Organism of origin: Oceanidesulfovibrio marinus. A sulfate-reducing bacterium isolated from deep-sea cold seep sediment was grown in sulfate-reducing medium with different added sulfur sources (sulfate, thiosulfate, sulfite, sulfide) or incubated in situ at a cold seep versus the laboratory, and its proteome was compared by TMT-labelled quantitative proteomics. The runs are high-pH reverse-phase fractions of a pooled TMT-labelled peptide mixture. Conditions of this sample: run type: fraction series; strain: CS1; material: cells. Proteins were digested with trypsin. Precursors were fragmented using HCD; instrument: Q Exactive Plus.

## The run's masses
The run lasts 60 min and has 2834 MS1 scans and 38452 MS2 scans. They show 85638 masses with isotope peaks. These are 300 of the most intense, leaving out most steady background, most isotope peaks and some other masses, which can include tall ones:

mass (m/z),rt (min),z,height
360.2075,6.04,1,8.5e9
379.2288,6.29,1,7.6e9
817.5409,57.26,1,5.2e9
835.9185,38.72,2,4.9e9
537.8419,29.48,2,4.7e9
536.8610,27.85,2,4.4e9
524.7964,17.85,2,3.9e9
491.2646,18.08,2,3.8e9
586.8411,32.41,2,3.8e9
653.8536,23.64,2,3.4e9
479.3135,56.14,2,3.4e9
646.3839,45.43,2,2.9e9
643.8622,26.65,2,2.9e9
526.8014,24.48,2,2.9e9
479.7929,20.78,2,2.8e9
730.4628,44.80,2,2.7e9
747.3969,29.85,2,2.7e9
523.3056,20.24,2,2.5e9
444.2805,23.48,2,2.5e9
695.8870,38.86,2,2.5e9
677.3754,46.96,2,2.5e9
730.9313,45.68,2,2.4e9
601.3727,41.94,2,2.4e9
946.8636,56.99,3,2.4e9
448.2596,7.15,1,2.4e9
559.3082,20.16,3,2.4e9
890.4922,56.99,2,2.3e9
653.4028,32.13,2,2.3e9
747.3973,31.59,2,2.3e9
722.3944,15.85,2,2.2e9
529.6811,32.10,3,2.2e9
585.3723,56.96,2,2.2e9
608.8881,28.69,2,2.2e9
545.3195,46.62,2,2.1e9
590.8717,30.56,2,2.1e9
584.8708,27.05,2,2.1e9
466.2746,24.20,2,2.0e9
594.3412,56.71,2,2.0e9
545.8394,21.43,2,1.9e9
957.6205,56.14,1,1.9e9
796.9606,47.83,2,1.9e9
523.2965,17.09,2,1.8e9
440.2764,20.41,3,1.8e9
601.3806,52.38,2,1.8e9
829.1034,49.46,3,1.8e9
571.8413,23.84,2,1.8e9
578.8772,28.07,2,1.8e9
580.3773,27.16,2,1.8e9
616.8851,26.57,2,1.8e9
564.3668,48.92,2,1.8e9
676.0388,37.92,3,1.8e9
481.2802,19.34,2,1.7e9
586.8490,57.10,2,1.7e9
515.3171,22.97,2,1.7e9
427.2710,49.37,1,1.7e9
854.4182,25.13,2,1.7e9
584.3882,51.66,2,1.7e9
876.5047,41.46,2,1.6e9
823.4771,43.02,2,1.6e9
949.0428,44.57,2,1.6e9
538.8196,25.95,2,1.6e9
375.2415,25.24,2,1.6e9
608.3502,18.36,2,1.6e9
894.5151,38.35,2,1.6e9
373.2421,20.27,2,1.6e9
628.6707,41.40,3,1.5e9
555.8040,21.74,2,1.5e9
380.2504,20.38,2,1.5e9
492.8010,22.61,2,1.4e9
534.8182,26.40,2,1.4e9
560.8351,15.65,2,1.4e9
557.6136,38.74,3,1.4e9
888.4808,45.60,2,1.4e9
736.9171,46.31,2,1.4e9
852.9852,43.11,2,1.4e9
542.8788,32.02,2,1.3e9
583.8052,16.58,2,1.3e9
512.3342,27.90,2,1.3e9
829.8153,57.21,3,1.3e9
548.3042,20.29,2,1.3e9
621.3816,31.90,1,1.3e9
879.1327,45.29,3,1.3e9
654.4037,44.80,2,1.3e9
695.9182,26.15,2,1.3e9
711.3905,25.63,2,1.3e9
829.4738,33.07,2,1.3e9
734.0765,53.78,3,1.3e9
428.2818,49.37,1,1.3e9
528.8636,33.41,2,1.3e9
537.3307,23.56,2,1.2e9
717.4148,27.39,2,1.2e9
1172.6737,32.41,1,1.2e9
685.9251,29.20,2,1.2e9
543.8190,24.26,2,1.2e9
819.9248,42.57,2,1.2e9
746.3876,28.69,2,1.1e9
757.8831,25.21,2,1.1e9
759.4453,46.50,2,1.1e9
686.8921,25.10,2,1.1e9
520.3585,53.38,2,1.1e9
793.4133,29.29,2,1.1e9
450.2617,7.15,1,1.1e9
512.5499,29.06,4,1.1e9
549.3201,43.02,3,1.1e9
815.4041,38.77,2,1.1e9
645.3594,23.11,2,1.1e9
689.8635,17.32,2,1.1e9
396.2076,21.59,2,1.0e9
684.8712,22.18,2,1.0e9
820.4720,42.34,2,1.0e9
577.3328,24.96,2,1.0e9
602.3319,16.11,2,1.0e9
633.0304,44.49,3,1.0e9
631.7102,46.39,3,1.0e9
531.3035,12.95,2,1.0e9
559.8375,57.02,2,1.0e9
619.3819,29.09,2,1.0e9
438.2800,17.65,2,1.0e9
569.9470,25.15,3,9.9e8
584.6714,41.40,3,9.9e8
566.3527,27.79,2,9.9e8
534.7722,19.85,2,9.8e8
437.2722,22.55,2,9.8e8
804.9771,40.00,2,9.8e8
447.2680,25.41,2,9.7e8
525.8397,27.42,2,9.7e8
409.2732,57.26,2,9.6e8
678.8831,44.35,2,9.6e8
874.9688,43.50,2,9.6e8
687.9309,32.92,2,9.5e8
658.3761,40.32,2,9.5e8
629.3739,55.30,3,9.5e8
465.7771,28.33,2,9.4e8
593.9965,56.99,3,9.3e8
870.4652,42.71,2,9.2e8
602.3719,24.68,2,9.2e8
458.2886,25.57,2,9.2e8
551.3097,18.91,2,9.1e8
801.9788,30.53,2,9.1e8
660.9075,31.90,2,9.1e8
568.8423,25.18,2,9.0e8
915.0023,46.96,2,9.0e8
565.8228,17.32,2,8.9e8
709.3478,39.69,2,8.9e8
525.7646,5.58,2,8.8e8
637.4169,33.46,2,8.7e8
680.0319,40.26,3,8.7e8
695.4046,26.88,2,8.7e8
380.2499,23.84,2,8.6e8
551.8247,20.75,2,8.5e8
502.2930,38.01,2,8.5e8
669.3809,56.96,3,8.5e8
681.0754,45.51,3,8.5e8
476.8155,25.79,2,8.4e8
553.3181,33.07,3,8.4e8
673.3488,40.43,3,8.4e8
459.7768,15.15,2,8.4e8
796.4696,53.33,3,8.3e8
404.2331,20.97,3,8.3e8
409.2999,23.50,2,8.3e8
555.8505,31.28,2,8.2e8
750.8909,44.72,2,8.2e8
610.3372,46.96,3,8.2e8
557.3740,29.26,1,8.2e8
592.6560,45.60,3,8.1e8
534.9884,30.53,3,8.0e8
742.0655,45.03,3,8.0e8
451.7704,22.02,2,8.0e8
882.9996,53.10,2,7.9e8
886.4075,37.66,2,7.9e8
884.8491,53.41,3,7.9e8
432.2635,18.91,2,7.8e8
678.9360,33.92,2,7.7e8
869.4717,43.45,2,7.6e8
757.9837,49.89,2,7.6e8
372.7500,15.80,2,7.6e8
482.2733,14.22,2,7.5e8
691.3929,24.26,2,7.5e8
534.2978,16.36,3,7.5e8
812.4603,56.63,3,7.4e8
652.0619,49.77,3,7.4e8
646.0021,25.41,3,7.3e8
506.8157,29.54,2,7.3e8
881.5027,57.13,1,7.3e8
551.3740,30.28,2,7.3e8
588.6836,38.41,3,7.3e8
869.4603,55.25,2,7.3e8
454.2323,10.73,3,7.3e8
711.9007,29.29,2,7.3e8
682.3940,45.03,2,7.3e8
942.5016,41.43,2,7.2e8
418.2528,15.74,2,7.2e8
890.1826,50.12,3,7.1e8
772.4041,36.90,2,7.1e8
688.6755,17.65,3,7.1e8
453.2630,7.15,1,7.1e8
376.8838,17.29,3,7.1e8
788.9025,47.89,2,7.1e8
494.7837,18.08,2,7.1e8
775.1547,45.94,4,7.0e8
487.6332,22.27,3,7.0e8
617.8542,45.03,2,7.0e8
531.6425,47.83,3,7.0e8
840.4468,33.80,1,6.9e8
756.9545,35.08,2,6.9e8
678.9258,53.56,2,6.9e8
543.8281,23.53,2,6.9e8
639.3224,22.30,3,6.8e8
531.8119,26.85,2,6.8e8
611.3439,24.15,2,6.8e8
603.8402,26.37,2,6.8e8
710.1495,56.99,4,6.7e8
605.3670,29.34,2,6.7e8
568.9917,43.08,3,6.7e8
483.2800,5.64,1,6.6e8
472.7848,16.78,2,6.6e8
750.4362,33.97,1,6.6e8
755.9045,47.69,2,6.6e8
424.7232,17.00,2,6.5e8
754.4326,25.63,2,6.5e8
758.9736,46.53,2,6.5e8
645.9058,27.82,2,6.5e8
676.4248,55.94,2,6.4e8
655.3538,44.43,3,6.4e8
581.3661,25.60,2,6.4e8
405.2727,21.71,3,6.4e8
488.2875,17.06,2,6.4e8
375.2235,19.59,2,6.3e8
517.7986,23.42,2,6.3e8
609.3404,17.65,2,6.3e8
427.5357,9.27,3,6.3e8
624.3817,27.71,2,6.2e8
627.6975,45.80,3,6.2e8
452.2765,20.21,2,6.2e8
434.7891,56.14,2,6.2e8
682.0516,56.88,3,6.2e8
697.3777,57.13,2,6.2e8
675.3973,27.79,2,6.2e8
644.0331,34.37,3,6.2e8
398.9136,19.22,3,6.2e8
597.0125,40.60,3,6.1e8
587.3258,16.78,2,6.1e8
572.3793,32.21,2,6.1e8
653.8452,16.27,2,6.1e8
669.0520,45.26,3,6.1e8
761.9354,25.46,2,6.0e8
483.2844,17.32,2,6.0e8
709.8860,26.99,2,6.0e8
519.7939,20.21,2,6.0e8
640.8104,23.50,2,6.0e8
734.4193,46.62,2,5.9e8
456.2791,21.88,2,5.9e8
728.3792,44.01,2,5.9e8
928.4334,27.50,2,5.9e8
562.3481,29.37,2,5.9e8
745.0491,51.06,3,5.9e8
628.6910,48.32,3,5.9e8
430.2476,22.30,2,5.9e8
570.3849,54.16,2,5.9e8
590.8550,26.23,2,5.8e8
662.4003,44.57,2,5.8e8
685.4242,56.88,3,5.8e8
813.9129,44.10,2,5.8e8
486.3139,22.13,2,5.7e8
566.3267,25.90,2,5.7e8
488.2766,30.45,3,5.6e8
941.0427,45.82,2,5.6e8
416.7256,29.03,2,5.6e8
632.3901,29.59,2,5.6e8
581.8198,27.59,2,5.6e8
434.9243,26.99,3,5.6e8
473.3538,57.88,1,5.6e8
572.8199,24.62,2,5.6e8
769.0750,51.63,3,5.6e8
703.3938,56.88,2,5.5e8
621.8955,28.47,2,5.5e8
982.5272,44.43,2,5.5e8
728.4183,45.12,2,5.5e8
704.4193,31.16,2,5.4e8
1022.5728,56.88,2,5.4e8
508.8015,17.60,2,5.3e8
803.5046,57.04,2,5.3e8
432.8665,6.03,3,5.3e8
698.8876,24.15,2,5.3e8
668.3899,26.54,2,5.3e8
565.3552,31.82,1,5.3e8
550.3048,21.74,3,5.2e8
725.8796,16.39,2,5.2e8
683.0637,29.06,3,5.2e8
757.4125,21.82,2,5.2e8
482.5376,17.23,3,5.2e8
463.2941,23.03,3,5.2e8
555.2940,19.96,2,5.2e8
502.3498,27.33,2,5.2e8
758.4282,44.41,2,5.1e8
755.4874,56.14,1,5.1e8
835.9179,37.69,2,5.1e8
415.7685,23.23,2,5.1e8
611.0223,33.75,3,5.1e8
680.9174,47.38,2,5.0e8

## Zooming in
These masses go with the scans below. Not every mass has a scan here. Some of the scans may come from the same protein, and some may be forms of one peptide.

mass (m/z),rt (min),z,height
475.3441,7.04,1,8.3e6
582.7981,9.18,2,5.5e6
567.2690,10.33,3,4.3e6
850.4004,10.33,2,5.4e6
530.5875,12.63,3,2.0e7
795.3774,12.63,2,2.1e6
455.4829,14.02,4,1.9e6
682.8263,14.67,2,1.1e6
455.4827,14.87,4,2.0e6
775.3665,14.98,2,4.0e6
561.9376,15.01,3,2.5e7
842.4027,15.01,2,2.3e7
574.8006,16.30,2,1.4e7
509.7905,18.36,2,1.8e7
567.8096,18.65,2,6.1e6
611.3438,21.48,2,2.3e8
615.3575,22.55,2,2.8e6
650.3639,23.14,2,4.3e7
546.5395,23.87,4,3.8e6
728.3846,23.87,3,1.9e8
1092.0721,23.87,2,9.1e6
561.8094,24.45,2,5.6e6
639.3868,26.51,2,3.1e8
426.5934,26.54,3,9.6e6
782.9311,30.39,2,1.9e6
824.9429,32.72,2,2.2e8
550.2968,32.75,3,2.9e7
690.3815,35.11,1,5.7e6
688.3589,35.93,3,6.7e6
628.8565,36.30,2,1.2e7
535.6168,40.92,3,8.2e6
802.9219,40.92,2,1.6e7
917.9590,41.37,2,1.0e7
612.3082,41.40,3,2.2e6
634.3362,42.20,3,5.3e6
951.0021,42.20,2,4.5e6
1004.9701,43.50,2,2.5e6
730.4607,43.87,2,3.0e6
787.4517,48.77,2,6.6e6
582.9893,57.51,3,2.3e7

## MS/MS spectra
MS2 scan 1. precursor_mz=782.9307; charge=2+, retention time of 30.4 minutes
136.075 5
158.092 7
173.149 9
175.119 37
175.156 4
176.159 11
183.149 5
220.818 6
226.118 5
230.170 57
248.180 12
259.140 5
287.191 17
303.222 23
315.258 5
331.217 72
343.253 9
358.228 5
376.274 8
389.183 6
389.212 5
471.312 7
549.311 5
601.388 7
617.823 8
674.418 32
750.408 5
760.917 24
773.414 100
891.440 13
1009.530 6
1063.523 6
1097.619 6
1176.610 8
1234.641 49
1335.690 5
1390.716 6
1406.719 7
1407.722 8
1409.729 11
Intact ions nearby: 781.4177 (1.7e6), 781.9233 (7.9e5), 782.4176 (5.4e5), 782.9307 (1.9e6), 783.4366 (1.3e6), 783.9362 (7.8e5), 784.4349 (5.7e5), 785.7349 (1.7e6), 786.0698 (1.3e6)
Candidate: (tmt)-TPQGYDATILTR, 99%
Protein: Tetratricopeptide repeat-containing protein (E8L03_17825, A0ABX6NLT9)
Fragment matches:
175.119  y1
674.418  y6
1009.530  y9
1234.641  y11
617.823  y11^2
331.217  b1
891.440  b6
1063.523  b8
1176.610  b9
158.092  y1-17
259.140  y2-17
303.222  a1
226.118  internal-PQ
136.075  imm. Y
230.170  tag ion

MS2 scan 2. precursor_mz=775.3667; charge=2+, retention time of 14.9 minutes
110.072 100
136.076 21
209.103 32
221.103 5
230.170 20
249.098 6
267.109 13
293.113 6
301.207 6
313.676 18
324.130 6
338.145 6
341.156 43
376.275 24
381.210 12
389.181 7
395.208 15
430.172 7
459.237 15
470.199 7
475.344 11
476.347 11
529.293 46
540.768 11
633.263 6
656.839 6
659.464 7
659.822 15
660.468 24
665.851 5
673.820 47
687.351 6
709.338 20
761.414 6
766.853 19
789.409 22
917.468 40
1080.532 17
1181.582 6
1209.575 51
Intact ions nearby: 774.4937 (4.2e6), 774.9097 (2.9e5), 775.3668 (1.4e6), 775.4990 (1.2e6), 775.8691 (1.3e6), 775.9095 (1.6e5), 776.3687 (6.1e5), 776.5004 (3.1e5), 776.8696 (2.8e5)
Candidate: (tmt)-AGGNPYQYEHAN, 99%
Protein: CoB--CoM heterodisulfide reductase iron-sulfur subunit A family protein (E8L03_01880, A0ABX6NAY8)
Fragment matches:
341.156  y3
470.199  y4
633.263  y5
301.207  b1
529.293  b4
789.409  b6
917.468  b7
1080.532  b8
1209.575  b9
673.820  b10^2
709.338  b11^2
324.130  y3-17
761.414  a6
1181.582  a9
766.853  precursor-17^2
209.103  internal-HA
249.098  internal-EH-18
267.109  internal-EH
293.113  internal-YE
338.145  internal-EHA
389.181  internal-PYQ
430.172  internal-YEH
110.072  imm. H
136.076  imm. Y
230.170  tag ion

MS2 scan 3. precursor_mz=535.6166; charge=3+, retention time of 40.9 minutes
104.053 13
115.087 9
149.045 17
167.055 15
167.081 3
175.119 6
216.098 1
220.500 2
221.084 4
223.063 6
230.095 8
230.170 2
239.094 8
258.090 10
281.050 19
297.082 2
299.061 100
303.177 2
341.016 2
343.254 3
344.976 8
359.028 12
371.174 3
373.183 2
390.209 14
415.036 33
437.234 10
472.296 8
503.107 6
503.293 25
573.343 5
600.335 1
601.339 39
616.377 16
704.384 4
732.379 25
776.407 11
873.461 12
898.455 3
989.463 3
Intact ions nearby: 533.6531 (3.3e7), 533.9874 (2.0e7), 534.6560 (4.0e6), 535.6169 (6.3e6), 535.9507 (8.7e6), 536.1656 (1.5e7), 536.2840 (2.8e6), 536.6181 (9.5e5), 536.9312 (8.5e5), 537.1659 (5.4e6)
Candidate: (tmt)-LEEMPC(cam)IISQR, 99%
Protein: Tetratricopeptide repeat-containing protein (E8L03_17825, A0ABX6NLT9)
Fragment matches:
175.119  y1
303.177  y2
390.209  y3
503.293  y4
616.377  y5
776.407  y6
873.461  y7
437.234  y7^2
343.254  b1
472.296  b2
601.339  b3
732.379  b4
989.463  b6
373.183  y3-17
573.343  a3
704.384  a4
216.098  internal-SQ
230.095  internal-PC(cam)-28
258.090  internal-PC(cam)
371.174  internal-PC(cam)I
104.053  imm. M
230.170  tag ion

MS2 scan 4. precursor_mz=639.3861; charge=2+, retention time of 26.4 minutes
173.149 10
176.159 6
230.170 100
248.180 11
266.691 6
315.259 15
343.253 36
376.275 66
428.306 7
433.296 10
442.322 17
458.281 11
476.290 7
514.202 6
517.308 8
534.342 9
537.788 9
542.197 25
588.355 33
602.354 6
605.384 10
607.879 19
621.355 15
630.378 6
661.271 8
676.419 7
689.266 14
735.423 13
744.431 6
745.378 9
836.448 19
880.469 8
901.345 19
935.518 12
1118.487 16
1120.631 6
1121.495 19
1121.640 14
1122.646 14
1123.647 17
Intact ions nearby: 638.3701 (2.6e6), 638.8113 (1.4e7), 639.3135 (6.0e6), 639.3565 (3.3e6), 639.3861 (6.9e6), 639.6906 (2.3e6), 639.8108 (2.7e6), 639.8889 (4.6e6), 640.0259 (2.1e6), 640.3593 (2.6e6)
Candidate: (tmt)-LVC(cam)AATGK(tmt), 99%
Protein: CoB--CoM heterodisulfide reductase iron-sulfur subunit A family protein (E8L03_01880, A0ABX6NAY8)
Fragment matches:
376.275  y1
433.296  y2
534.342  y3
605.384  y4
676.419  y5
836.448  y6
935.518  y7
343.253  b1
442.322  b2
602.354  b3
744.431  b5
588.355  y4-17
315.259  a1
630.378  precursor-18^2
230.170  tag ion

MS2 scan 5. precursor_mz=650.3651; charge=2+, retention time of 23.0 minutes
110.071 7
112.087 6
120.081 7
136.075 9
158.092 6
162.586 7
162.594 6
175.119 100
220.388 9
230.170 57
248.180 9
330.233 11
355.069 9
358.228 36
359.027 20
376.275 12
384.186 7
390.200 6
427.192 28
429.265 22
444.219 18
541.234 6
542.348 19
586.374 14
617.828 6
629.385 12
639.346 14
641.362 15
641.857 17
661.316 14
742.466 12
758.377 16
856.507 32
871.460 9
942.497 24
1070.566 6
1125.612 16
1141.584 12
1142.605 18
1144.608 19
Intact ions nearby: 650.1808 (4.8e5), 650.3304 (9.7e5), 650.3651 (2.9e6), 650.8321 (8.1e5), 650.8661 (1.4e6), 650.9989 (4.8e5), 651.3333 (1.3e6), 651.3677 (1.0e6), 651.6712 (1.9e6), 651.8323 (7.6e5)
Candidate: (tmt)-QAISLNPGDR, 99%
Protein: Tetratricopeptide repeat-containing protein (E8L03_17825, A0ABX6NLT9)
Fragment matches:
175.119  y1
444.219  y4
758.377  y7
871.460  y8
942.497  y9
358.228  b1
429.265  b2
542.348  b3
629.385  b4
742.466  b5
856.507  b6
1125.612  b9
158.092  y1-17
427.192  y4-17
541.234  y5-17
330.233  a1
641.362  precursor-18^2
112.087  imm. R-17
230.170  tag ion

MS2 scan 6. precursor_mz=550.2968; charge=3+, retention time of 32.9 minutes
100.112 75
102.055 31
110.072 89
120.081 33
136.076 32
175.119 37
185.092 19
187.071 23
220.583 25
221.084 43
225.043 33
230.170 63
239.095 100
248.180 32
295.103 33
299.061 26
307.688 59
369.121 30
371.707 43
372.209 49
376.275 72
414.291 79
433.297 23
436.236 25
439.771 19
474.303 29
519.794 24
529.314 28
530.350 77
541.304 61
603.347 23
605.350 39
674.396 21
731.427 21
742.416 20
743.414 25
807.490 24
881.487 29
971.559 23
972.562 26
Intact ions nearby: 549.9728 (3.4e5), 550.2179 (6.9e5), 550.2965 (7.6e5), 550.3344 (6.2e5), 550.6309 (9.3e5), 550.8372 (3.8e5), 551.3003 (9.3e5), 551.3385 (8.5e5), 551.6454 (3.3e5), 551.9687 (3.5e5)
Candidate: (tmt)-LAPYGEDAETVVR, 99%
Protein: CoB--CoM heterodisulfide reductase iron-sulfur subunit A family protein (E8L03_01880, A0ABX6NAY8)
Fragment matches:
175.119  y1
474.303  y4
603.347  y5
414.291  b2
731.427  b5
102.055  imm. E
136.076  imm. Y
230.170  tag ion

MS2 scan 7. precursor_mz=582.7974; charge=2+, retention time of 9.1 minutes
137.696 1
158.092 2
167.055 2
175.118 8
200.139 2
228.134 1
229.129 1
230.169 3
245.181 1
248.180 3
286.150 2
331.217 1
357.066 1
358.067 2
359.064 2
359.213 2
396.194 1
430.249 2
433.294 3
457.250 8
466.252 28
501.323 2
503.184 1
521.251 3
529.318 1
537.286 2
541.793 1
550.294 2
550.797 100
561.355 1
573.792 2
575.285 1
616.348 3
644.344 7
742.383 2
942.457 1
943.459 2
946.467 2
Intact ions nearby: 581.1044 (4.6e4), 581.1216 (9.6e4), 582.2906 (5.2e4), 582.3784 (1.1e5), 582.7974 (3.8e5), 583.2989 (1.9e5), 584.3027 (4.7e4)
Candidate: (tmt)-EAVDM(ox)AGAR, 99%
Protein: Cobalt-precorrin-5B C(1)-methyltransferase (cbiD, A0A6P1ZG41)
Fragment matches:
175.118  y1
521.251  y5
359.213  b1
430.249  b2
529.318  b3
644.344  b4
158.092  y1-17
229.129  y2-17
286.150  y3-17
457.250  y5-64
742.383  y8-64
331.217  a1
501.323  a3
616.348  a4
550.797  precursor-64^2
573.792  precursor-18^2
230.169  tag ion

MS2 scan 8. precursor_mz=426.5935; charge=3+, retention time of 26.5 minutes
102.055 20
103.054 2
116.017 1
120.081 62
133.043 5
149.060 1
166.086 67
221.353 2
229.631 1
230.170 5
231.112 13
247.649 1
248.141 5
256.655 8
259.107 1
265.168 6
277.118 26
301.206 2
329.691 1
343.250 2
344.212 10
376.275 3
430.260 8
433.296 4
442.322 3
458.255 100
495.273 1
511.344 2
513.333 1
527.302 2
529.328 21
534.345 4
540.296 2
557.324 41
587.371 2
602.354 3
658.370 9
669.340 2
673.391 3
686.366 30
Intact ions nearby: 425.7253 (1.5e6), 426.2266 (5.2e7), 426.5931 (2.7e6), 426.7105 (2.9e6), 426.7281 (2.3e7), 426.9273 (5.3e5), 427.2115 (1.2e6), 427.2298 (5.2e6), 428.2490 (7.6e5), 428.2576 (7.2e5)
The same neutral mass as scan 4, in a different charge state and at about the same time. Shared peaks include that scan's b1, b2, b3, y1, y2 and y3.
Candidate: (tmt)-LVC(cam)AATGK(tmt), 90%
Protein: CoB--CoM heterodisulfide reductase iron-sulfur subunit A family protein (E8L03_01880, A0ABX6NAY8)
Fragment matches:
376.275  y1
433.296  y2
534.345  y3
343.250  b1
442.322  b2
602.354  b3
673.391  b4
587.371  y4-18
133.043  imm. C(cam)
230.170  tag ion

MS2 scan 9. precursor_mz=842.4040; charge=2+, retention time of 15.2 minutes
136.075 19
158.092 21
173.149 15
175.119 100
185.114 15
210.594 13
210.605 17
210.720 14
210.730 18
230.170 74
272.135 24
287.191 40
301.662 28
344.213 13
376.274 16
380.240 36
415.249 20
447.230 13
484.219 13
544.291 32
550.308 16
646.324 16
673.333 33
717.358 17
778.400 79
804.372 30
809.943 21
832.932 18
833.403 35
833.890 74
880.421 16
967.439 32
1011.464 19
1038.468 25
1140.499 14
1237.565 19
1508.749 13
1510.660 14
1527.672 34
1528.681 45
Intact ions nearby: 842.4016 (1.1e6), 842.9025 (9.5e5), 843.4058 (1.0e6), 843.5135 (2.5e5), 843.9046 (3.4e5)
Candidate: (tmt)-GQEEMYAQASANR, 99%
Protein: CoB--CoM heterodisulfide reductase iron-sulfur subunit A family protein (E8L03_01880, A0ABX6NAY8)
Fragment matches:
175.119  y1
447.230  y4
646.324  y6
717.358  y7
880.421  y8
1011.464  y9
1140.499  y10
287.191  b1
415.249  b2
544.291  b3
673.333  b4
804.372  b5
967.439  b6
1038.468  b7
1237.565  b9
158.092  y1-17
272.135  y2-17
833.403  precursor-18^2
833.890  precursor-17^2
136.075  imm. Y
230.170  tag ion

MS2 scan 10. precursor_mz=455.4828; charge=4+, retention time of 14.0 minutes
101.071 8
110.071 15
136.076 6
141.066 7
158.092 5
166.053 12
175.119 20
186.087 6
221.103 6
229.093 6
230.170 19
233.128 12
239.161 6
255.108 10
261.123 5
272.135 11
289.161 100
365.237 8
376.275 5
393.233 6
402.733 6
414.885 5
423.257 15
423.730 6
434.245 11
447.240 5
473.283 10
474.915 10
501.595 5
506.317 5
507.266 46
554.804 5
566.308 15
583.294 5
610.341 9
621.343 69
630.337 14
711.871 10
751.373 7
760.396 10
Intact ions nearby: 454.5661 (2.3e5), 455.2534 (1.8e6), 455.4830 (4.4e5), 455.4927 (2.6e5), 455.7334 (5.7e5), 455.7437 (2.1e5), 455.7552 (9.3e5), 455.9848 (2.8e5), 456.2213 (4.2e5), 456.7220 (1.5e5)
Candidate: (tmt)-AGGNPYQYEHANIR, 60%; else something else, 40%
Protein: CoB--CoM heterodisulfide reductase iron-sulfur subunit A family protein (E8L03_01880, A0ABX6NAY8), if the peptide is right
Fragment matches:
175.119  y1
473.283  y4
610.341  y5
158.092  y1-17
101.071  imm. Q
110.071  imm. H
136.076  imm. Y
230.170  tag ion

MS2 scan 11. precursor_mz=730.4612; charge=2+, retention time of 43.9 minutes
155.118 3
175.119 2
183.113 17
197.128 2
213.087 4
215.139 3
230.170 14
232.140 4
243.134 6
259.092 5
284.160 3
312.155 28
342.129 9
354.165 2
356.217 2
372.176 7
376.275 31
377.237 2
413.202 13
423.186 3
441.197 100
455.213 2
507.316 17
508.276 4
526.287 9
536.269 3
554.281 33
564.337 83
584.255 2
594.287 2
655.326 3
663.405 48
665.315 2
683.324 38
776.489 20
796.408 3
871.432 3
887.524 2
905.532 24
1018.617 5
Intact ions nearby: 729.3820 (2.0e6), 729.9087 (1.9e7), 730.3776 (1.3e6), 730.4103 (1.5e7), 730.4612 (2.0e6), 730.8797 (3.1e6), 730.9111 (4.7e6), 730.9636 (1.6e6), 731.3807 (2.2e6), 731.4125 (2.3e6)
Candidate: (tmt)-GIETVLIEK(tmt), 60%; else something else, 40%
Protein: CoB--CoM heterodisulfide reductase iron-sulfur subunit A family protein (E8L03_01880, A0ABX6NAY8), if the peptide is right
Fragment matches:
376.275  y1
230.170  tag ion

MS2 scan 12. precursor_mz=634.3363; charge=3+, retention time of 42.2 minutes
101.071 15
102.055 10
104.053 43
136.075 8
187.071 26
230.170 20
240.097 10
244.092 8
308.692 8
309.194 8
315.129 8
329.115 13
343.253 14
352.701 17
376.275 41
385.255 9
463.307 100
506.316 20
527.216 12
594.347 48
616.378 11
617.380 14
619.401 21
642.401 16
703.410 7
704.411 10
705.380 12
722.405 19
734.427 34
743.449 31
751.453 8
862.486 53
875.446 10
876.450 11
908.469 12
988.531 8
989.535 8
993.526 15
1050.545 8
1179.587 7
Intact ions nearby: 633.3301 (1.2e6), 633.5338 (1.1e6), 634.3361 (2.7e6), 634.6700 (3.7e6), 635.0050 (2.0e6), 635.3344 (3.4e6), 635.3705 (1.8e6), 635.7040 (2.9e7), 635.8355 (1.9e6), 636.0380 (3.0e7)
Candidate: (tmt)-LYLDQMGEQMSK(tmt), 99%
Protein: Tetratricopeptide repeat-containing protein (E8L03_17825, A0ABX6NLT9)
Fragment matches:
376.275  y1
463.307  y2
594.347  y3
722.405  y4
908.469  y6
343.253  b1
506.316  b2
619.401  b3
734.427  b4
862.486  b5
993.526  b6
1050.545  b7
1179.587  b8
705.380  y4-17
352.701  y4-18^2
187.071  internal-GE
244.092  internal-DQ
315.129  internal-GEQ
101.071  imm. Q
102.055  imm. E
104.053  imm. M
136.075  imm. Y
230.170  tag ion

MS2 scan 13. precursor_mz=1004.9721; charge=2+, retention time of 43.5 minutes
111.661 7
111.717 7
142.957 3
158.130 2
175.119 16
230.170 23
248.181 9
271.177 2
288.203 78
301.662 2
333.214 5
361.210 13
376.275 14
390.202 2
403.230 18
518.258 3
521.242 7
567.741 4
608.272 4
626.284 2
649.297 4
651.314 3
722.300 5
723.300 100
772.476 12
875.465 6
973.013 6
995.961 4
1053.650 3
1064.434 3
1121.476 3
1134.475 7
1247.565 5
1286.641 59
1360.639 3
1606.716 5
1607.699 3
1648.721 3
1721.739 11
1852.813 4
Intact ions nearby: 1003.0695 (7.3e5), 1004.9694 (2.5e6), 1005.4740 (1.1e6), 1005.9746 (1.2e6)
Candidate: (tmt)-MC(cam)SDPGQELIMDDLR, 99%
Protein: CoB--CoM heterodisulfide reductase iron-sulfur subunit A family protein (E8L03_01880, A0ABX6NAY8)
Fragment matches:
175.119  y1
288.203  y2
403.230  y3
518.258  y4
649.297  y5
875.465  y7
1286.641  y11
1648.721  y14
361.210  b1
521.242  b2
608.272  b3
723.300  b4
1134.475  b8
1247.565  b9
1360.639  b10
1606.716  b12
1721.739  b13
271.177  y2-17
333.214  a1
995.961  precursor-18^2
230.170  tag ion

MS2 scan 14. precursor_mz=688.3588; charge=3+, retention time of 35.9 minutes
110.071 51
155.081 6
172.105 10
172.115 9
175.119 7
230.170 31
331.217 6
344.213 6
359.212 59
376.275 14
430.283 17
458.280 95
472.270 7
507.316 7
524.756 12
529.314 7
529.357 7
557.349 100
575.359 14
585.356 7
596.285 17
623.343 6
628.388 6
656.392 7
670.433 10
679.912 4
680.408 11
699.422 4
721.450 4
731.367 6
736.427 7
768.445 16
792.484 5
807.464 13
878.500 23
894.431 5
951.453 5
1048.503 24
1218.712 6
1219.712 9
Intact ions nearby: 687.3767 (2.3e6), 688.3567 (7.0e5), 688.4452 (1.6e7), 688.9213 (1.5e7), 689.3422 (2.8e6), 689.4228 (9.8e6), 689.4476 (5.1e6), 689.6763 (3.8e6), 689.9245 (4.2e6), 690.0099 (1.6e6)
Candidate: (tmt)-YMVLAAHPGYGEDAALR, 99%
Protein: Tetratricopeptide repeat-containing protein (E8L03_17825, A0ABX6NLT9)
Fragment matches:
175.119  y1
731.367  y7
894.431  y8
951.453  y9
1048.503  y10
524.756  y10^2
623.343  b3
736.427  b4
807.464  b5
878.500  b6
110.071  imm. H
230.170  tag ion
Looks chimeric with: (tmt)-NQLATIMK(tmt)/2 at m/z 688.92, with y1 376.275, b2 472.270, y2 507.316, b3 585.356, b4 656.392, y4 721.450, y5 792.484

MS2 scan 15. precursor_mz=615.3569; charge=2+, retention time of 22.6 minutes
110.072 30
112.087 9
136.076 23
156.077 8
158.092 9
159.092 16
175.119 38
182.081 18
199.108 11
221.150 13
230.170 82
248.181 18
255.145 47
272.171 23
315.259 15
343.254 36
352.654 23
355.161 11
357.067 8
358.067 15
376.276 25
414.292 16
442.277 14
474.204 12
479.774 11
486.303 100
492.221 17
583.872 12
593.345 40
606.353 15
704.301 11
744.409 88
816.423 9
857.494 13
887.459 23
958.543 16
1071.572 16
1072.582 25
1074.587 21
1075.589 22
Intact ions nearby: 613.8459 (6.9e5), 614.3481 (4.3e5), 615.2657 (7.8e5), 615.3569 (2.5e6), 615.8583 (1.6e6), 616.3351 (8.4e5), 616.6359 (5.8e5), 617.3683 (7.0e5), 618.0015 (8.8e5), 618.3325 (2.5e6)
Candidate: (tmt)-LASQDITPR, 99%
Protein: Tetratricopeptide repeat-containing protein (E8L03_17825, A0ABX6NLT9)
Fragment matches:
175.119  y1
272.171  y2
486.303  y4
816.423  y7
887.459  y8
343.254  b1
414.292  b2
744.409  b5
857.494  b6
958.543  b7
158.092  y1-17
255.145  y2-17
315.259  a1
606.353  precursor-18^2
199.108  internal-TP
112.087  imm. R-17
230.170  tag ion

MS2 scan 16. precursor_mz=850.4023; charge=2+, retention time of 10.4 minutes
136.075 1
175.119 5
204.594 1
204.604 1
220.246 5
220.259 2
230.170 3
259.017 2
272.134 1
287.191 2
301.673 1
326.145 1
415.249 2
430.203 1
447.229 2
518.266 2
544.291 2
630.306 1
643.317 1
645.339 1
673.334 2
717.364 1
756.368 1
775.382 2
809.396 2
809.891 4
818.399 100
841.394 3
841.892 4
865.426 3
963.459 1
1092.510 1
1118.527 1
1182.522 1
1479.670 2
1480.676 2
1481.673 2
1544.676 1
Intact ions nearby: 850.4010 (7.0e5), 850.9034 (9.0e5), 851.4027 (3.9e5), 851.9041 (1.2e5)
Against scan 9, this peptide measures about 16.00 Da heavier. Recurring here: that scan's b1, b2, b3, b4, y1, y4 and y7.
Candidate: (tmt)-GQEEM(ox)YAQASANR, 99%
Protein: CoB--CoM heterodisulfide reductase iron-sulfur subunit A family protein (E8L03_01880, A0ABX6NAY8)
Fragment matches:
175.119  y1
447.229  y4
518.266  y5
717.364  y7
287.191  b1
415.249  b2
544.291  b3
673.334  b4
1182.522  b8
272.134  y2-17
430.203  y4-17
963.459  y9-64
1092.510  y10-64
756.368  b5-64
1118.527  b8-64
645.339  a4
818.399  precursor-64^2
841.394  precursor-18^2
136.075  imm. Y
230.170  tag ion
841.892  precursor-18^2 isotope

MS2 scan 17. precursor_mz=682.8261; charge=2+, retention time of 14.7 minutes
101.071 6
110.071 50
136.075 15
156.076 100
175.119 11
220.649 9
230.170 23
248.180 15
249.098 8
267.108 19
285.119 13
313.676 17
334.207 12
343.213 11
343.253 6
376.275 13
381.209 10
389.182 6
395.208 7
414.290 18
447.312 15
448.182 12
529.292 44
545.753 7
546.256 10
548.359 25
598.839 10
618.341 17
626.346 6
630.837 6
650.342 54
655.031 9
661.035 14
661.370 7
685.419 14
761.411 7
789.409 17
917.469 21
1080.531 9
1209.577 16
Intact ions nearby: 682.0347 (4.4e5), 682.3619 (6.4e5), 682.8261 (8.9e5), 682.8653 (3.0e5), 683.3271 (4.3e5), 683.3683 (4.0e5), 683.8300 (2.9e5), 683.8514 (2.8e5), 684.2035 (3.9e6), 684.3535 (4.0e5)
Compared with scan 2, the neutral mass is about 185.08 Da lighter. The peaks in common include scan 2's b4, b6, b7, b8 and b9. Shifted by that mass: scan 2's y3 to 156.076 (y1 here), y4 to 285.119 (y2 here), y5 to 448.182 (y3 here).
Candidate: (tmt)-AGGNPYQYEH, 99%
Protein: CoB--CoM heterodisulfide reductase iron-sulfur subunit A family protein (E8L03_01880, A0ABX6NAY8)
Fragment matches:
156.076  y1
285.119  y2
448.182  y3
529.292  b4
626.346  b5
789.409  b6
917.469  b7
1080.531  b8
1209.577  b9
267.108  y2-18
761.411  a6
389.182  internal-PYQ
101.071  imm. Q
110.071  imm. H
136.075  imm. Y
230.170  tag ion

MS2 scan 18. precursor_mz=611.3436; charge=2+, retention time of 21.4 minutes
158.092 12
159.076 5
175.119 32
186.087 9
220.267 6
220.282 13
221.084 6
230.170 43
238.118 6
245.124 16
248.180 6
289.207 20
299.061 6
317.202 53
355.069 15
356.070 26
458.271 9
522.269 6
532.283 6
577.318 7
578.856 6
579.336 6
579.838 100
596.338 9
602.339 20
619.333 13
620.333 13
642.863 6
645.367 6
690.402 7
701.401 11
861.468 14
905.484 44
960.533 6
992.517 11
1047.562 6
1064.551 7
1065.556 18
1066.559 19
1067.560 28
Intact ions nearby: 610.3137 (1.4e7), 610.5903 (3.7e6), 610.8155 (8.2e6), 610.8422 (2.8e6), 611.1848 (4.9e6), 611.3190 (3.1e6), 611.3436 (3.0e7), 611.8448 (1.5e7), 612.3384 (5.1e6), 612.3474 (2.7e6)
Candidate: (tmt)-SPYLGGGVSR, 99%
Protein: CoB--CoM heterodisulfide reductase iron-sulfur subunit A family protein (E8L03_01880, A0ABX6NAY8)
Fragment matches:
175.119  y1
532.283  y6
645.367  y7
905.484  y9
317.202  b1
577.318  b3
690.402  b4
861.468  b7
960.533  b8
1047.562  b9
158.092  y1-17
245.124  y2-17
289.207  a1
602.339  precursor-18^2
230.170  tag ion

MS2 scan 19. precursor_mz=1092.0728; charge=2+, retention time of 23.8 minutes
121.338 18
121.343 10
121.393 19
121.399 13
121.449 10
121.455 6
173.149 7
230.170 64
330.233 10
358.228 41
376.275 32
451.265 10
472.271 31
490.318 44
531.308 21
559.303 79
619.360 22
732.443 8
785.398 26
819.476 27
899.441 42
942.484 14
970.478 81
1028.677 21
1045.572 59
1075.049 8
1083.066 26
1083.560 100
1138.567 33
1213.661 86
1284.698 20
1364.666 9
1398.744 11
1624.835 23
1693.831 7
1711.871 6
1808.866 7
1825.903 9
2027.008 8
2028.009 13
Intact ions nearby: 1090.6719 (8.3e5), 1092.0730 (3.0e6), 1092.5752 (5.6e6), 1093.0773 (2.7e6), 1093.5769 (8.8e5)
Candidate: (tmt)-QNSPENAPAPESLENK(tmt), 99%
Protein: CoB--CoM heterodisulfide reductase iron-sulfur subunit A family protein (E8L03_01880, A0ABX6NAY8)
Fragment matches:
376.275  y1
490.318  y2
619.360  y3
732.443  y4
819.476  y5
1045.572  y7
1213.661  y9
1284.698  y10
1398.744  y11
1624.835  y13
1711.871  y14
1825.903  y15
358.228  b1
472.271  b2
559.303  b3
785.398  b5
899.441  b6
970.478  b7
1138.567  b9
1364.666  b11
1693.831  b14
330.233  a1
531.308  a3
942.484  a7
1083.066  precursor-18^2
1083.560  precursor-17^2
230.170  tag ion

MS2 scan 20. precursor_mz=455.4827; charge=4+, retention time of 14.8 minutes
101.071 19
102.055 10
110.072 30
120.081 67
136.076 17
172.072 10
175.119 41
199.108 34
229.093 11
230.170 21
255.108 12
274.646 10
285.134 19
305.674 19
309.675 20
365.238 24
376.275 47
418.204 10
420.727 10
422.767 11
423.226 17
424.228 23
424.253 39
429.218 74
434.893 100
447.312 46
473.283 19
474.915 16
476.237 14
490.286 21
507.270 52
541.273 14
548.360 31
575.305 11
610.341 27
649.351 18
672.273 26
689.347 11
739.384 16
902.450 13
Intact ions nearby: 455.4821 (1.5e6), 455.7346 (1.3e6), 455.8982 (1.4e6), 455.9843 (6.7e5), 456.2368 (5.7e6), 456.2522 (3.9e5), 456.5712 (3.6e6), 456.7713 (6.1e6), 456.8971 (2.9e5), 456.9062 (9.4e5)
Compared with scan 2, this peptide measures about 269.18 Da heavier. Shifted by that mass: scan 2's y3 to 610.341 (y5 here), y4 to 739.384 (y6 here), y5 to 902.450 (y7 here).
Candidate: (tmt)-AGGNPYQYEHANIR, 90%
Protein: CoB--CoM heterodisulfide reductase iron-sulfur subunit A family protein (E8L03_01880, A0ABX6NAY8)
Fragment matches:
175.119  y1
473.283  y4
610.341  y5
305.674  y5^2
739.384  y6
902.450  y7
101.071  imm. Q
102.055  imm. E
110.072  imm. H
136.076  imm. Y
230.170  tag ion

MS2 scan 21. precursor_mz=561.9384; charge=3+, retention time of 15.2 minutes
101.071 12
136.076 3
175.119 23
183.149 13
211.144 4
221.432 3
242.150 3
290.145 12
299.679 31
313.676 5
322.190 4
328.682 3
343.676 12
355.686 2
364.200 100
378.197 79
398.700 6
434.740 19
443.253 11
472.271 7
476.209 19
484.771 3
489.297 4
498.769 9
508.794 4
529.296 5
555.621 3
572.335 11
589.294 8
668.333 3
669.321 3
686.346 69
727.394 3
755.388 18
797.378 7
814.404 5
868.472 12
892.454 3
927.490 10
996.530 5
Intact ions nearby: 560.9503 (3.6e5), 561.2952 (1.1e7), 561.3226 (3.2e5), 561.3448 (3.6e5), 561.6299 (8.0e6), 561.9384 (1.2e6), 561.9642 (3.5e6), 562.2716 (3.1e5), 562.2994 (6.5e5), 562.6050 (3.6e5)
Candidate: (tmt)-GQEEMYAQASANR, 60%; else something else, 40%
Protein: CoB--CoM heterodisulfide reductase iron-sulfur subunit A family protein (E8L03_01880, A0ABX6NAY8), if the peptide is right
Fragment matches:
175.119  y1
101.071  imm. Q
136.076  imm. Y

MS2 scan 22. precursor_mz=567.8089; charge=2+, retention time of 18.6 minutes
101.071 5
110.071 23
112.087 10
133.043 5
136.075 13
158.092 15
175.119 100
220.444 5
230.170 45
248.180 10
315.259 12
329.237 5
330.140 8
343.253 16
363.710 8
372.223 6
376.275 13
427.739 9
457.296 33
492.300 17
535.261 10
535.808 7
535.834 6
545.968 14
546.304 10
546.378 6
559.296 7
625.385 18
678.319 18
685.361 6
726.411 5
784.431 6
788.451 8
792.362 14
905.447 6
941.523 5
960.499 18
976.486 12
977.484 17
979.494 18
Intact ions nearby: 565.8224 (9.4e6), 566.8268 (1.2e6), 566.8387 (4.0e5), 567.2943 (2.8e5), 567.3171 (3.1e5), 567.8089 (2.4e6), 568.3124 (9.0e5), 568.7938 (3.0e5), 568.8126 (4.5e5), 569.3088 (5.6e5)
Candidate: (tmt)-LNPAYGDR, 99%
Protein: Tetratricopeptide repeat-containing protein (E8L03_17825, A0ABX6NLT9)
Fragment matches:
175.119  y1
678.319  y6
792.362  y7
343.253  b1
457.296  b2
625.385  b4
788.451  b5
960.499  b7
158.092  y1-17
330.140  y3-17
315.259  a1
559.296  precursor-17^2
112.087  imm. R-17
136.075  imm. Y
230.170  tag ion

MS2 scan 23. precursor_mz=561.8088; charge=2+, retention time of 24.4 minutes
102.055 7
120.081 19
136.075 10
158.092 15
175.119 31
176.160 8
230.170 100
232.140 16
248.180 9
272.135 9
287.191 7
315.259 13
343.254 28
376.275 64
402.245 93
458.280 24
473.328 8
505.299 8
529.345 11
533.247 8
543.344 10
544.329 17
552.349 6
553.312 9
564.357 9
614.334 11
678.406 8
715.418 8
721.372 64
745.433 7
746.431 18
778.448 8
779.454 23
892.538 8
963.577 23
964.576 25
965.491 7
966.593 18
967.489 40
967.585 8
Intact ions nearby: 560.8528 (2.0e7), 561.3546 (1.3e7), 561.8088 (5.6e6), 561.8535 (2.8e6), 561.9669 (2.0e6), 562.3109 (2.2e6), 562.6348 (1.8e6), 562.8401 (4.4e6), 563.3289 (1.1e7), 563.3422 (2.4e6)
Candidate: (tmt)-GVYGDLNR, 90%
Protein: Deacylase (DQK91_21030, A0A6P1ZA41)
Fragment matches:
175.119  y1
402.245  y3
287.191  b1
721.372  b5
158.092  y1-17
272.135  y2-17
136.075  imm. Y
230.170  tag ion

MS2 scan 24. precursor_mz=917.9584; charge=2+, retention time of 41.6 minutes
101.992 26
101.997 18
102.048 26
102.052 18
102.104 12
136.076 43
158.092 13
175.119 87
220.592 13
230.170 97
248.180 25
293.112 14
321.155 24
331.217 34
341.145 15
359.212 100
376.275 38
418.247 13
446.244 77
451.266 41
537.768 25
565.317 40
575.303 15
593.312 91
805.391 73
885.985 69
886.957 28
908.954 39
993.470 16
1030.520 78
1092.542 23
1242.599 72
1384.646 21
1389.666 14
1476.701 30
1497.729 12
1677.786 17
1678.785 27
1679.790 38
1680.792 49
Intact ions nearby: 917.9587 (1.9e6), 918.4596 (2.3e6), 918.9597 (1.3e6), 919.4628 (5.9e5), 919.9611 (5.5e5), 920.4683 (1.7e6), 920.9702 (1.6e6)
Candidate: (tmt)-ESFPDTSVYELYR, 99%
Protein: CoB--CoM heterodisulfide reductase iron-sulfur subunit A family protein (E8L03_01880, A0ABX6NAY8)
Fragment matches:
175.119  y1
451.266  y3
1030.520  y8
1242.599  y10
1389.666  y11
1476.701  y12
359.212  b1
446.244  b2
593.312  b3
805.391  b5
993.470  b7
1092.542  b8
1384.646  b10
1497.729  b11
158.092  y1-17
321.155  y2-17
575.303  b3-18
331.217  a1
418.247  a2
565.317  a3
908.954  precursor-18^2
293.112  internal-YE
136.076  imm. Y
230.170  tag ion

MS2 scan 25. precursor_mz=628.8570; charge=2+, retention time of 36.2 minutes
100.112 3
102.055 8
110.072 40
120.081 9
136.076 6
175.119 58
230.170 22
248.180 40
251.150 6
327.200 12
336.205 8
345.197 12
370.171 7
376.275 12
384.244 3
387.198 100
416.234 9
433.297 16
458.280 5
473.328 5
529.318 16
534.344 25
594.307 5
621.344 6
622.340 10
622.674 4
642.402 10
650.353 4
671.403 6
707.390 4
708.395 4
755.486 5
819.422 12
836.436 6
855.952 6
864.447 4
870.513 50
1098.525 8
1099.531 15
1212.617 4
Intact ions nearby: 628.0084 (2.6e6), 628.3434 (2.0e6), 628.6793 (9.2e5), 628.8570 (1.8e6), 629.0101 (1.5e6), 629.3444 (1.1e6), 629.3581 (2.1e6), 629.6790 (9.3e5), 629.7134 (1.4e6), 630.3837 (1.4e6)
Candidate: (tmt)-DALLLDPDR, 99%
Protein: Tetratricopeptide repeat-containing protein (E8L03_17825, A0ABX6NLT9)
Fragment matches:
175.119  y1
387.198  y3
345.197  b1
416.234  b2
529.318  b3
642.402  b4
755.486  b5
870.513  b6
370.171  y3-17
230.170  tag ion

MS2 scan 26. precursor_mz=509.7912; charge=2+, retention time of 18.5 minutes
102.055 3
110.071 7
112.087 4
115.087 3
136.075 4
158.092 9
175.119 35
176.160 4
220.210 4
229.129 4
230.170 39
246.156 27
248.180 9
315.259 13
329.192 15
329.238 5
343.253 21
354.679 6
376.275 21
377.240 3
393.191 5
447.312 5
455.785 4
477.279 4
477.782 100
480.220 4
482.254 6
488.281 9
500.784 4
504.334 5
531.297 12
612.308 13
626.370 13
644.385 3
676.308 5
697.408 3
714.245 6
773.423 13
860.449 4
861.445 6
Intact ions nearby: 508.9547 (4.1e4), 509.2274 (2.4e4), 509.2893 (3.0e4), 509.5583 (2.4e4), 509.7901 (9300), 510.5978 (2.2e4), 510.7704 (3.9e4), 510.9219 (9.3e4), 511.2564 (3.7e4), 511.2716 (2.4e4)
Candidate: (tmt)-VSDLEAR, 99%
Protein: Probable nicotinate-nucleotide adenylyltransferase (nadD, A0A6P1ZIG3)
Fragment matches:
175.119  y1
246.156  y2
488.281  y4
329.238  b1
531.297  b3
644.385  b4
773.423  b5
158.092  y1-17
229.129  y2-17
626.370  b4-18
500.784  precursor-18^2
102.055  imm. E
112.087  imm. R-17
230.170  tag ion

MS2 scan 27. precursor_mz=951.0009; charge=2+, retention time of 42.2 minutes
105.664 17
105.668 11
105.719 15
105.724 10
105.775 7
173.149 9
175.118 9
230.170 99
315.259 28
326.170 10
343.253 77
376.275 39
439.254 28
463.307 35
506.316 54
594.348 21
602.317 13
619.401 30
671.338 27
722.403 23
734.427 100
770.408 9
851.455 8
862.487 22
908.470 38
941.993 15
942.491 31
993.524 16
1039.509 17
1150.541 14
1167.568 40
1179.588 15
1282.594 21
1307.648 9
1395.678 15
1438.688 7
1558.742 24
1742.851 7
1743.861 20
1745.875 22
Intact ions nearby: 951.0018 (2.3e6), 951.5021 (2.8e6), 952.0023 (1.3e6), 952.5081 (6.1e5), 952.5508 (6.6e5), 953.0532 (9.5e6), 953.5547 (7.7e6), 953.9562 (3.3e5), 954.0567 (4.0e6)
The same neutral mass as scan 12, in a different charge state and at about the same time. Recurring here: scan 12's b5, b6, b8, y1, y2, y3, y4 and y6.
Candidate: (tmt)-LYLDQMGEQMSK(tmt), 99%
Protein: Tetratricopeptide repeat-containing protein (E8L03_17825, A0ABX6NLT9)
Fragment matches:
376.275  y1
463.307  y2
594.348  y3
722.403  y4
851.455  y5
908.470  y6
1039.509  y7
1167.568  y8
1282.594  y9
1395.678  y10
1558.742  y11
343.253  b1
506.316  b2
619.401  b3
734.427  b4
862.487  b5
993.524  b6
1179.588  b8
1307.648  b9
1438.688  b10
1150.541  y8-17
315.259  a1
941.993  precursor-18^2
942.491  precursor-17^2
230.170  tag ion

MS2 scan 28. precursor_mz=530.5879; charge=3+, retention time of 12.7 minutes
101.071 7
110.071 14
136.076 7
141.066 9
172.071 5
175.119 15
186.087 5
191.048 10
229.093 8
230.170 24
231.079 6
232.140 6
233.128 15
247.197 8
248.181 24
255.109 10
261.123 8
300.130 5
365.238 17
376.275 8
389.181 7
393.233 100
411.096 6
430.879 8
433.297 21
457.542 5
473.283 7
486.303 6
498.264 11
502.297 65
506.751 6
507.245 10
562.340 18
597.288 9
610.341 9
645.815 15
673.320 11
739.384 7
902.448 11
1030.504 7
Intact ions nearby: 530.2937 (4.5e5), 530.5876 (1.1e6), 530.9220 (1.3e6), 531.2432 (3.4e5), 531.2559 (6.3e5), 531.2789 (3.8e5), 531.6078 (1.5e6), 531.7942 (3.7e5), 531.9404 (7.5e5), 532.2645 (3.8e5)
Compared with scan 20, the neutral mass is about 229.16 Da lighter. Shared peaks include that scan's y1, y4, y5, y6 and y7.
Candidate: AGGNPYQYEHANIR, 99%
Protein: CoB--CoM heterodisulfide reductase iron-sulfur subunit A family protein (E8L03_01880, A0ABX6NAY8)
Fragment matches:
175.119  y1
473.283  y4
610.341  y5
739.384  y6
902.448  y7
1030.504  y8
597.288  y9^2
645.815  y10^2
186.087  b3
300.130  b4
506.751  y8-18^2
507.245  y8-17^2
101.071  a2
229.093  internal-GGN
389.181  internal-PYQ
110.071  imm. H
136.076  imm. Y

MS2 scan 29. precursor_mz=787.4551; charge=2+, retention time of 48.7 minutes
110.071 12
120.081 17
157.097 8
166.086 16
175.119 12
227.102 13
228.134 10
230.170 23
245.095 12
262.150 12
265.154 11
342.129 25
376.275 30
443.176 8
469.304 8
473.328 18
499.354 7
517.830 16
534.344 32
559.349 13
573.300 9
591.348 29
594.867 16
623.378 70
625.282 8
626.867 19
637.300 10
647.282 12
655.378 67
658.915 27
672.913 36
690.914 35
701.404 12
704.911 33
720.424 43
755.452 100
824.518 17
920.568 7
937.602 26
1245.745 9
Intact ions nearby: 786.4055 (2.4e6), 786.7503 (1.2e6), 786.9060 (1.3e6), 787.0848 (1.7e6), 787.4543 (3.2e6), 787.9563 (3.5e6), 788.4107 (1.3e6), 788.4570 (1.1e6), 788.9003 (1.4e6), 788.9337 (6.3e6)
Candidate: (tmt)-LRPVELPM(ox)AGVF, 99%
Protein: CoB--CoM heterodisulfide reductase iron-sulfur subunit A family protein (E8L03_01880, A0ABX6NAY8)
Fragment matches:
166.086  y1
265.154  y2
637.300  y6
499.354  b2
824.518  b5
937.602  b6
469.304  b6^2
517.830  b7^2
591.348  b8^2
626.867  b9^2
655.378  b10^2
704.911  b11^2
573.300  y6-64
920.568  b6-17
1245.745  b10-64
755.452  precursor-64^2
228.134  internal-AGV
120.081  imm. F
230.170  tag ion

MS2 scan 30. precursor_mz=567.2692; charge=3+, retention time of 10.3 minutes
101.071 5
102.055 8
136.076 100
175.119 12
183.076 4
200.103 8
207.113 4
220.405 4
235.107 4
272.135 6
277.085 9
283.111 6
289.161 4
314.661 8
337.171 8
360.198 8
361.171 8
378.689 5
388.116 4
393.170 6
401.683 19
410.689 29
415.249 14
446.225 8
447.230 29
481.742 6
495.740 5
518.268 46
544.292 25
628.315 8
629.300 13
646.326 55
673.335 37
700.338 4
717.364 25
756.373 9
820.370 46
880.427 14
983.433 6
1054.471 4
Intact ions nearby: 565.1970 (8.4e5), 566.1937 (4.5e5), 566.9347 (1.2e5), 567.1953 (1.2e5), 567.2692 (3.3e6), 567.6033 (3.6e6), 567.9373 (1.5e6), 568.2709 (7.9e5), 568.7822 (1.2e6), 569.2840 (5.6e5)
Same neutral mass as scan 16, at another charge and at about the same time. The peaks in common include that scan's b2, b3, b4, y1, y4, y5 and y7.
Candidate: (tmt)-GQEEM(ox)YAQASANR, 99%
Protein: CoB--CoM heterodisulfide reductase iron-sulfur subunit A family protein (E8L03_01880, A0ABX6NAY8)
Fragment matches:
175.119  y1
289.161  y2
360.198  y3
447.230  y4
518.268  y5
646.326  y6
717.364  y7
880.427  y8
415.249  b2
544.292  b3
673.335  b4
820.370  b5
983.433  b6
1054.471  b7
272.135  y2-17
628.315  y6-18
629.300  y6-17
314.661  y6-18^2
700.338  y7-17
756.373  b5-64
200.103  internal-AQ
207.113  internal-YA-28
235.107  internal-YA
277.085  internal-EM(ox)
101.071  imm. Q
102.055  imm. E
136.076  imm. Y

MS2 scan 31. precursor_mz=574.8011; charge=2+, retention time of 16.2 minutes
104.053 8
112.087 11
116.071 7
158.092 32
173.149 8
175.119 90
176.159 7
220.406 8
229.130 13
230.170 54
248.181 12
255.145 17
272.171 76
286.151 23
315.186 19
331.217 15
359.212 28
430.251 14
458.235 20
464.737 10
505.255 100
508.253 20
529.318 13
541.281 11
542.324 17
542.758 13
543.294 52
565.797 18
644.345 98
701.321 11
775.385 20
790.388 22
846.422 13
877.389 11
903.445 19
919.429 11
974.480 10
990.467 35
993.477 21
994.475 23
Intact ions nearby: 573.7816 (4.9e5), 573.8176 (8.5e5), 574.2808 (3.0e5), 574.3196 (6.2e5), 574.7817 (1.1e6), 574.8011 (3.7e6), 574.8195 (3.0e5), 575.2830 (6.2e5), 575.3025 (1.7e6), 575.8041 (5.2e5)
Against scan 7, this peptide measures about 15.99 Da lighter. Shared peaks include scan 7's b1, b2, b3, b4 and y1. Shifted by that mass: scan 7's y5 to 505.255.
Candidate: (tmt)-EAVDMAGAR, 99%
Protein: Cobalt-precorrin-5B C(1)-methyltransferase (cbiD, A0A6P1ZG41)
Fragment matches:
175.119  y1
505.255  y5
790.388  y8
359.212  b1
430.251  b2
529.318  b3
644.345  b4
775.385  b5
846.422  b6
903.445  b7
974.480  b8
158.092  y1-17
229.130  y2-17
286.151  y3-17
331.217  a1
565.797  precursor-18^2
104.053  imm. M
112.087  imm. R-17
230.170  tag ion

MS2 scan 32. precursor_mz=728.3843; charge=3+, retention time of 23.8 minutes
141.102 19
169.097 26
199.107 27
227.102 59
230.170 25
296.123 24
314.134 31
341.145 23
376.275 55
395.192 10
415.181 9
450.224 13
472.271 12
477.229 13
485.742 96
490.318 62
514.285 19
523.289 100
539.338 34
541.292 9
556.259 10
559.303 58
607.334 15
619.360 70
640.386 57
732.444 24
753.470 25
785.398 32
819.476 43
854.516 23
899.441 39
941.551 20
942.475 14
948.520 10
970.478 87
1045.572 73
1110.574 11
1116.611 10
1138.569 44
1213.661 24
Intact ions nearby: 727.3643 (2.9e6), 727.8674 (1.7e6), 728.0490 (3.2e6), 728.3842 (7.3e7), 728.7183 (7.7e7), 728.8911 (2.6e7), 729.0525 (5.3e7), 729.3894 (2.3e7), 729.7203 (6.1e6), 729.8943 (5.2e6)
The same neutral mass as scan 19, at another charge and at about the same time. Shared peaks include scan 19's b9, y1, y2, y3, y4, y5, y7 and y9.
Candidate: (tmt)-QNSPENAPAPESLENK(tmt), 99%
Protein: CoB--CoM heterodisulfide reductase iron-sulfur subunit A family protein (E8L03_01880, A0ABX6NAY8)
Fragment matches:
376.275  y1
490.318  y2
619.360  y3
732.444  y4
819.476  y5
948.520  y6
1045.572  y7
523.289  y7^2
1116.611  y8
1213.661  y9
607.334  y9^2
472.271  b2
559.303  b3
785.398  b5
899.441  b6
970.478  b7
1138.569  b9
514.285  y7-18^2
541.292  b3-18
1110.574  a9
141.102  internal-AP-28
169.097  internal-AP
199.107  internal-PE-28
227.102  internal-PE
296.123  internal-SPE-18
314.134  internal-SPE
341.145  internal-PEN
395.192  internal-PAPE
556.259  internal-PESLE
230.170  tag ion

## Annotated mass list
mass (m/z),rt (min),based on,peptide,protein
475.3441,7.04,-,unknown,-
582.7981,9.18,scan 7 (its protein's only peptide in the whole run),(tmt)-EAVDM(ox)AGAR,cbiD (rests on one peptide)
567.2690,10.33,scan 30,(tmt)-GQEEM(ox)YAQASANR,CoB--CoM heterodisulfide reductase iron-sulfur subunit A family protein (A0ABX6NAY8)
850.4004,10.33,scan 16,(tmt)-GQEEM(ox)YAQASANR,CoB--CoM heterodisulfide reductase iron-sulfur subunit A family protein (A0ABX6NAY8)
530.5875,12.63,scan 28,AGGNPYQYEHANIR,CoB--CoM heterodisulfide reductase iron-sulfur subunit A family protein (A0ABX6NAY8)
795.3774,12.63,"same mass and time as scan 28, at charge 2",AGGNPYQYEHANIR,CoB--CoM heterodisulfide reductase iron-sulfur subunit A family protein (A0ABX6NAY8)
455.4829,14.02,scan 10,(tmt)-AGGNPYQYEHANIR (uncertain),"CoB--CoM heterodisulfide reductase iron-sulfur subunit A family protein (A0ABX6NAY8), if the peptide is right"
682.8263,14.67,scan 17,(tmt)-AGGNPYQYEH,CoB--CoM heterodisulfide reductase iron-sulfur subunit A family protein (A0ABX6NAY8)
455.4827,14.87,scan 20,(tmt)-AGGNPYQYEHANIR,CoB--CoM heterodisulfide reductase iron-sulfur subunit A family protein (A0ABX6NAY8)
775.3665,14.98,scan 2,(tmt)-AGGNPYQYEHAN,CoB--CoM heterodisulfide reductase iron-sulfur subunit A family protein (A0ABX6NAY8)
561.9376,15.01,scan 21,(tmt)-GQEEMYAQASANR (uncertain),"CoB--CoM heterodisulfide reductase iron-sulfur subunit A family protein (A0ABX6NAY8), if the peptide is right"
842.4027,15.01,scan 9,(tmt)-GQEEMYAQASANR,CoB--CoM heterodisulfide reductase iron-sulfur subunit A family protein (A0ABX6NAY8)
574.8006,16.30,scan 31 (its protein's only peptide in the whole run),(tmt)-EAVDMAGAR,cbiD (rests on one peptide)
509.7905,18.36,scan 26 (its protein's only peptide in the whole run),(tmt)-VSDLEAR,nadD (rests on one peptide)
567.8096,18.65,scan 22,(tmt)-LNPAYGDR,Tetratricopeptide repeat-containing protein (A0ABX6NLT9)
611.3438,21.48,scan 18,(tmt)-SPYLGGGVSR,CoB--CoM heterodisulfide reductase iron-sulfur subunit A family protein (A0ABX6NAY8)
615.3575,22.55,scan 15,(tmt)-LASQDITPR,Tetratricopeptide repeat-containing protein (A0ABX6NLT9)
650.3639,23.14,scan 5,(tmt)-QAISLNPGDR,Tetratricopeptide repeat-containing protein (A0ABX6NLT9)
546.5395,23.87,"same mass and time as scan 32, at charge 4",(tmt)-QNSPENAPAPESLENK(tmt),CoB--CoM heterodisulfide reductase iron-sulfur subunit A family protein (A0ABX6NAY8)
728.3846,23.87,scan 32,(tmt)-QNSPENAPAPESLENK(tmt),CoB--CoM heterodisulfide reductase iron-sulfur subunit A family protein (A0ABX6NAY8)
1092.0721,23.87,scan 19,(tmt)-QNSPENAPAPESLENK(tmt),CoB--CoM heterodisulfide reductase iron-sulfur subunit A family protein (A0ABX6NAY8)
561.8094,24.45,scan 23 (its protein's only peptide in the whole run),(tmt)-GVYGDLNR,Deacylase (A0A6P1ZA41) (rests on one peptide)
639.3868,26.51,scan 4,(tmt)-LVC(cam)AATGK(tmt),CoB--CoM heterodisulfide reductase iron-sulfur subunit A family protein (A0ABX6NAY8)
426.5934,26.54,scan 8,(tmt)-LVC(cam)AATGK(tmt),CoB--CoM heterodisulfide reductase iron-sulfur subunit A family protein (A0ABX6NAY8)
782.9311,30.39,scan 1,(tmt)-TPQGYDATILTR,Tetratricopeptide repeat-containing protein (A0ABX6NLT9)
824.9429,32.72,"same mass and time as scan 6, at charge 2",(tmt)-LAPYGEDAETVVR,CoB--CoM heterodisulfide reductase iron-sulfur subunit A family protein (A0ABX6NAY8)
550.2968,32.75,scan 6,(tmt)-LAPYGEDAETVVR,CoB--CoM heterodisulfide reductase iron-sulfur subunit A family protein (A0ABX6NAY8)
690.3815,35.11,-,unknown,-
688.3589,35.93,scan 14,(tmt)-YMVLAAHPGYGEDAALR,Tetratricopeptide repeat-containing protein (A0ABX6NLT9)
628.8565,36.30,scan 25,(tmt)-DALLLDPDR,Tetratricopeptide repeat-containing protein (A0ABX6NLT9)
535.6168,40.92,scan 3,(tmt)-LEEMPC(cam)IISQR,Tetratricopeptide repeat-containing protein (A0ABX6NLT9)
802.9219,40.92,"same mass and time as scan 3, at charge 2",(tmt)-LEEMPC(cam)IISQR,Tetratricopeptide repeat-containing protein (A0ABX6NLT9)
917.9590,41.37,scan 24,(tmt)-ESFPDTSVYELYR,CoB--CoM heterodisulfide reductase iron-sulfur subunit A family protein (A0ABX6NAY8)
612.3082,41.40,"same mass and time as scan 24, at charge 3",(tmt)-ESFPDTSVYELYR,CoB--CoM heterodisulfide reductase iron-sulfur subunit A family protein (A0ABX6NAY8)
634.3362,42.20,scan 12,(tmt)-LYLDQMGEQMSK(tmt),Tetratricopeptide repeat-containing protein (A0ABX6NLT9)
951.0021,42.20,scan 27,(tmt)-LYLDQMGEQMSK(tmt),Tetratricopeptide repeat-containing protein (A0ABX6NLT9)
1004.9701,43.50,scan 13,(tmt)-MC(cam)SDPGQELIMDDLR,CoB--CoM heterodisulfide reductase iron-sulfur subunit A family protein (A0ABX6NAY8)
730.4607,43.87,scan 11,(tmt)-GIETVLIEK(tmt) (uncertain),"CoB--CoM heterodisulfide reductase iron-sulfur subunit A family protein (A0ABX6NAY8), if the peptide is right"
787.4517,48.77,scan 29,(tmt)-LRPVELPM(ox)AGVF,CoB--CoM heterodisulfide reductase iron-sulfur subunit A family protein (A0ABX6NAY8)
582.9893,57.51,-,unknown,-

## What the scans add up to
- Scans 1, 3, 5, 12, 14, 15, 22, 25 and 27: 8 peptides of Tetratricopeptide repeat-containing protein (E8L03_17825, A0ABX6NLT9). These scans cover residues 43-53, 224-232, 434-442, 725-732, 788-797, 819-830, 1015-1031 and 1090-1101 of its 1228 residues.
- Scans 2, 4, 6, 8, 9, 13, 16, 17, 18, 19, 20, 24, 28, 29, 30 and 32: 11 peptides of CoB--CoM heterodisulfide reductase iron-sulfur subunit A family protein (E8L03_01880, A0ABX6NAY8). These scans cover residues 6-21, 68-82, 110-123, 142-149, 196-205, 209-221, 391-403, 411-423 and 502-513 of its 655 residues. Scans 10, 11 and 21 may belong here too.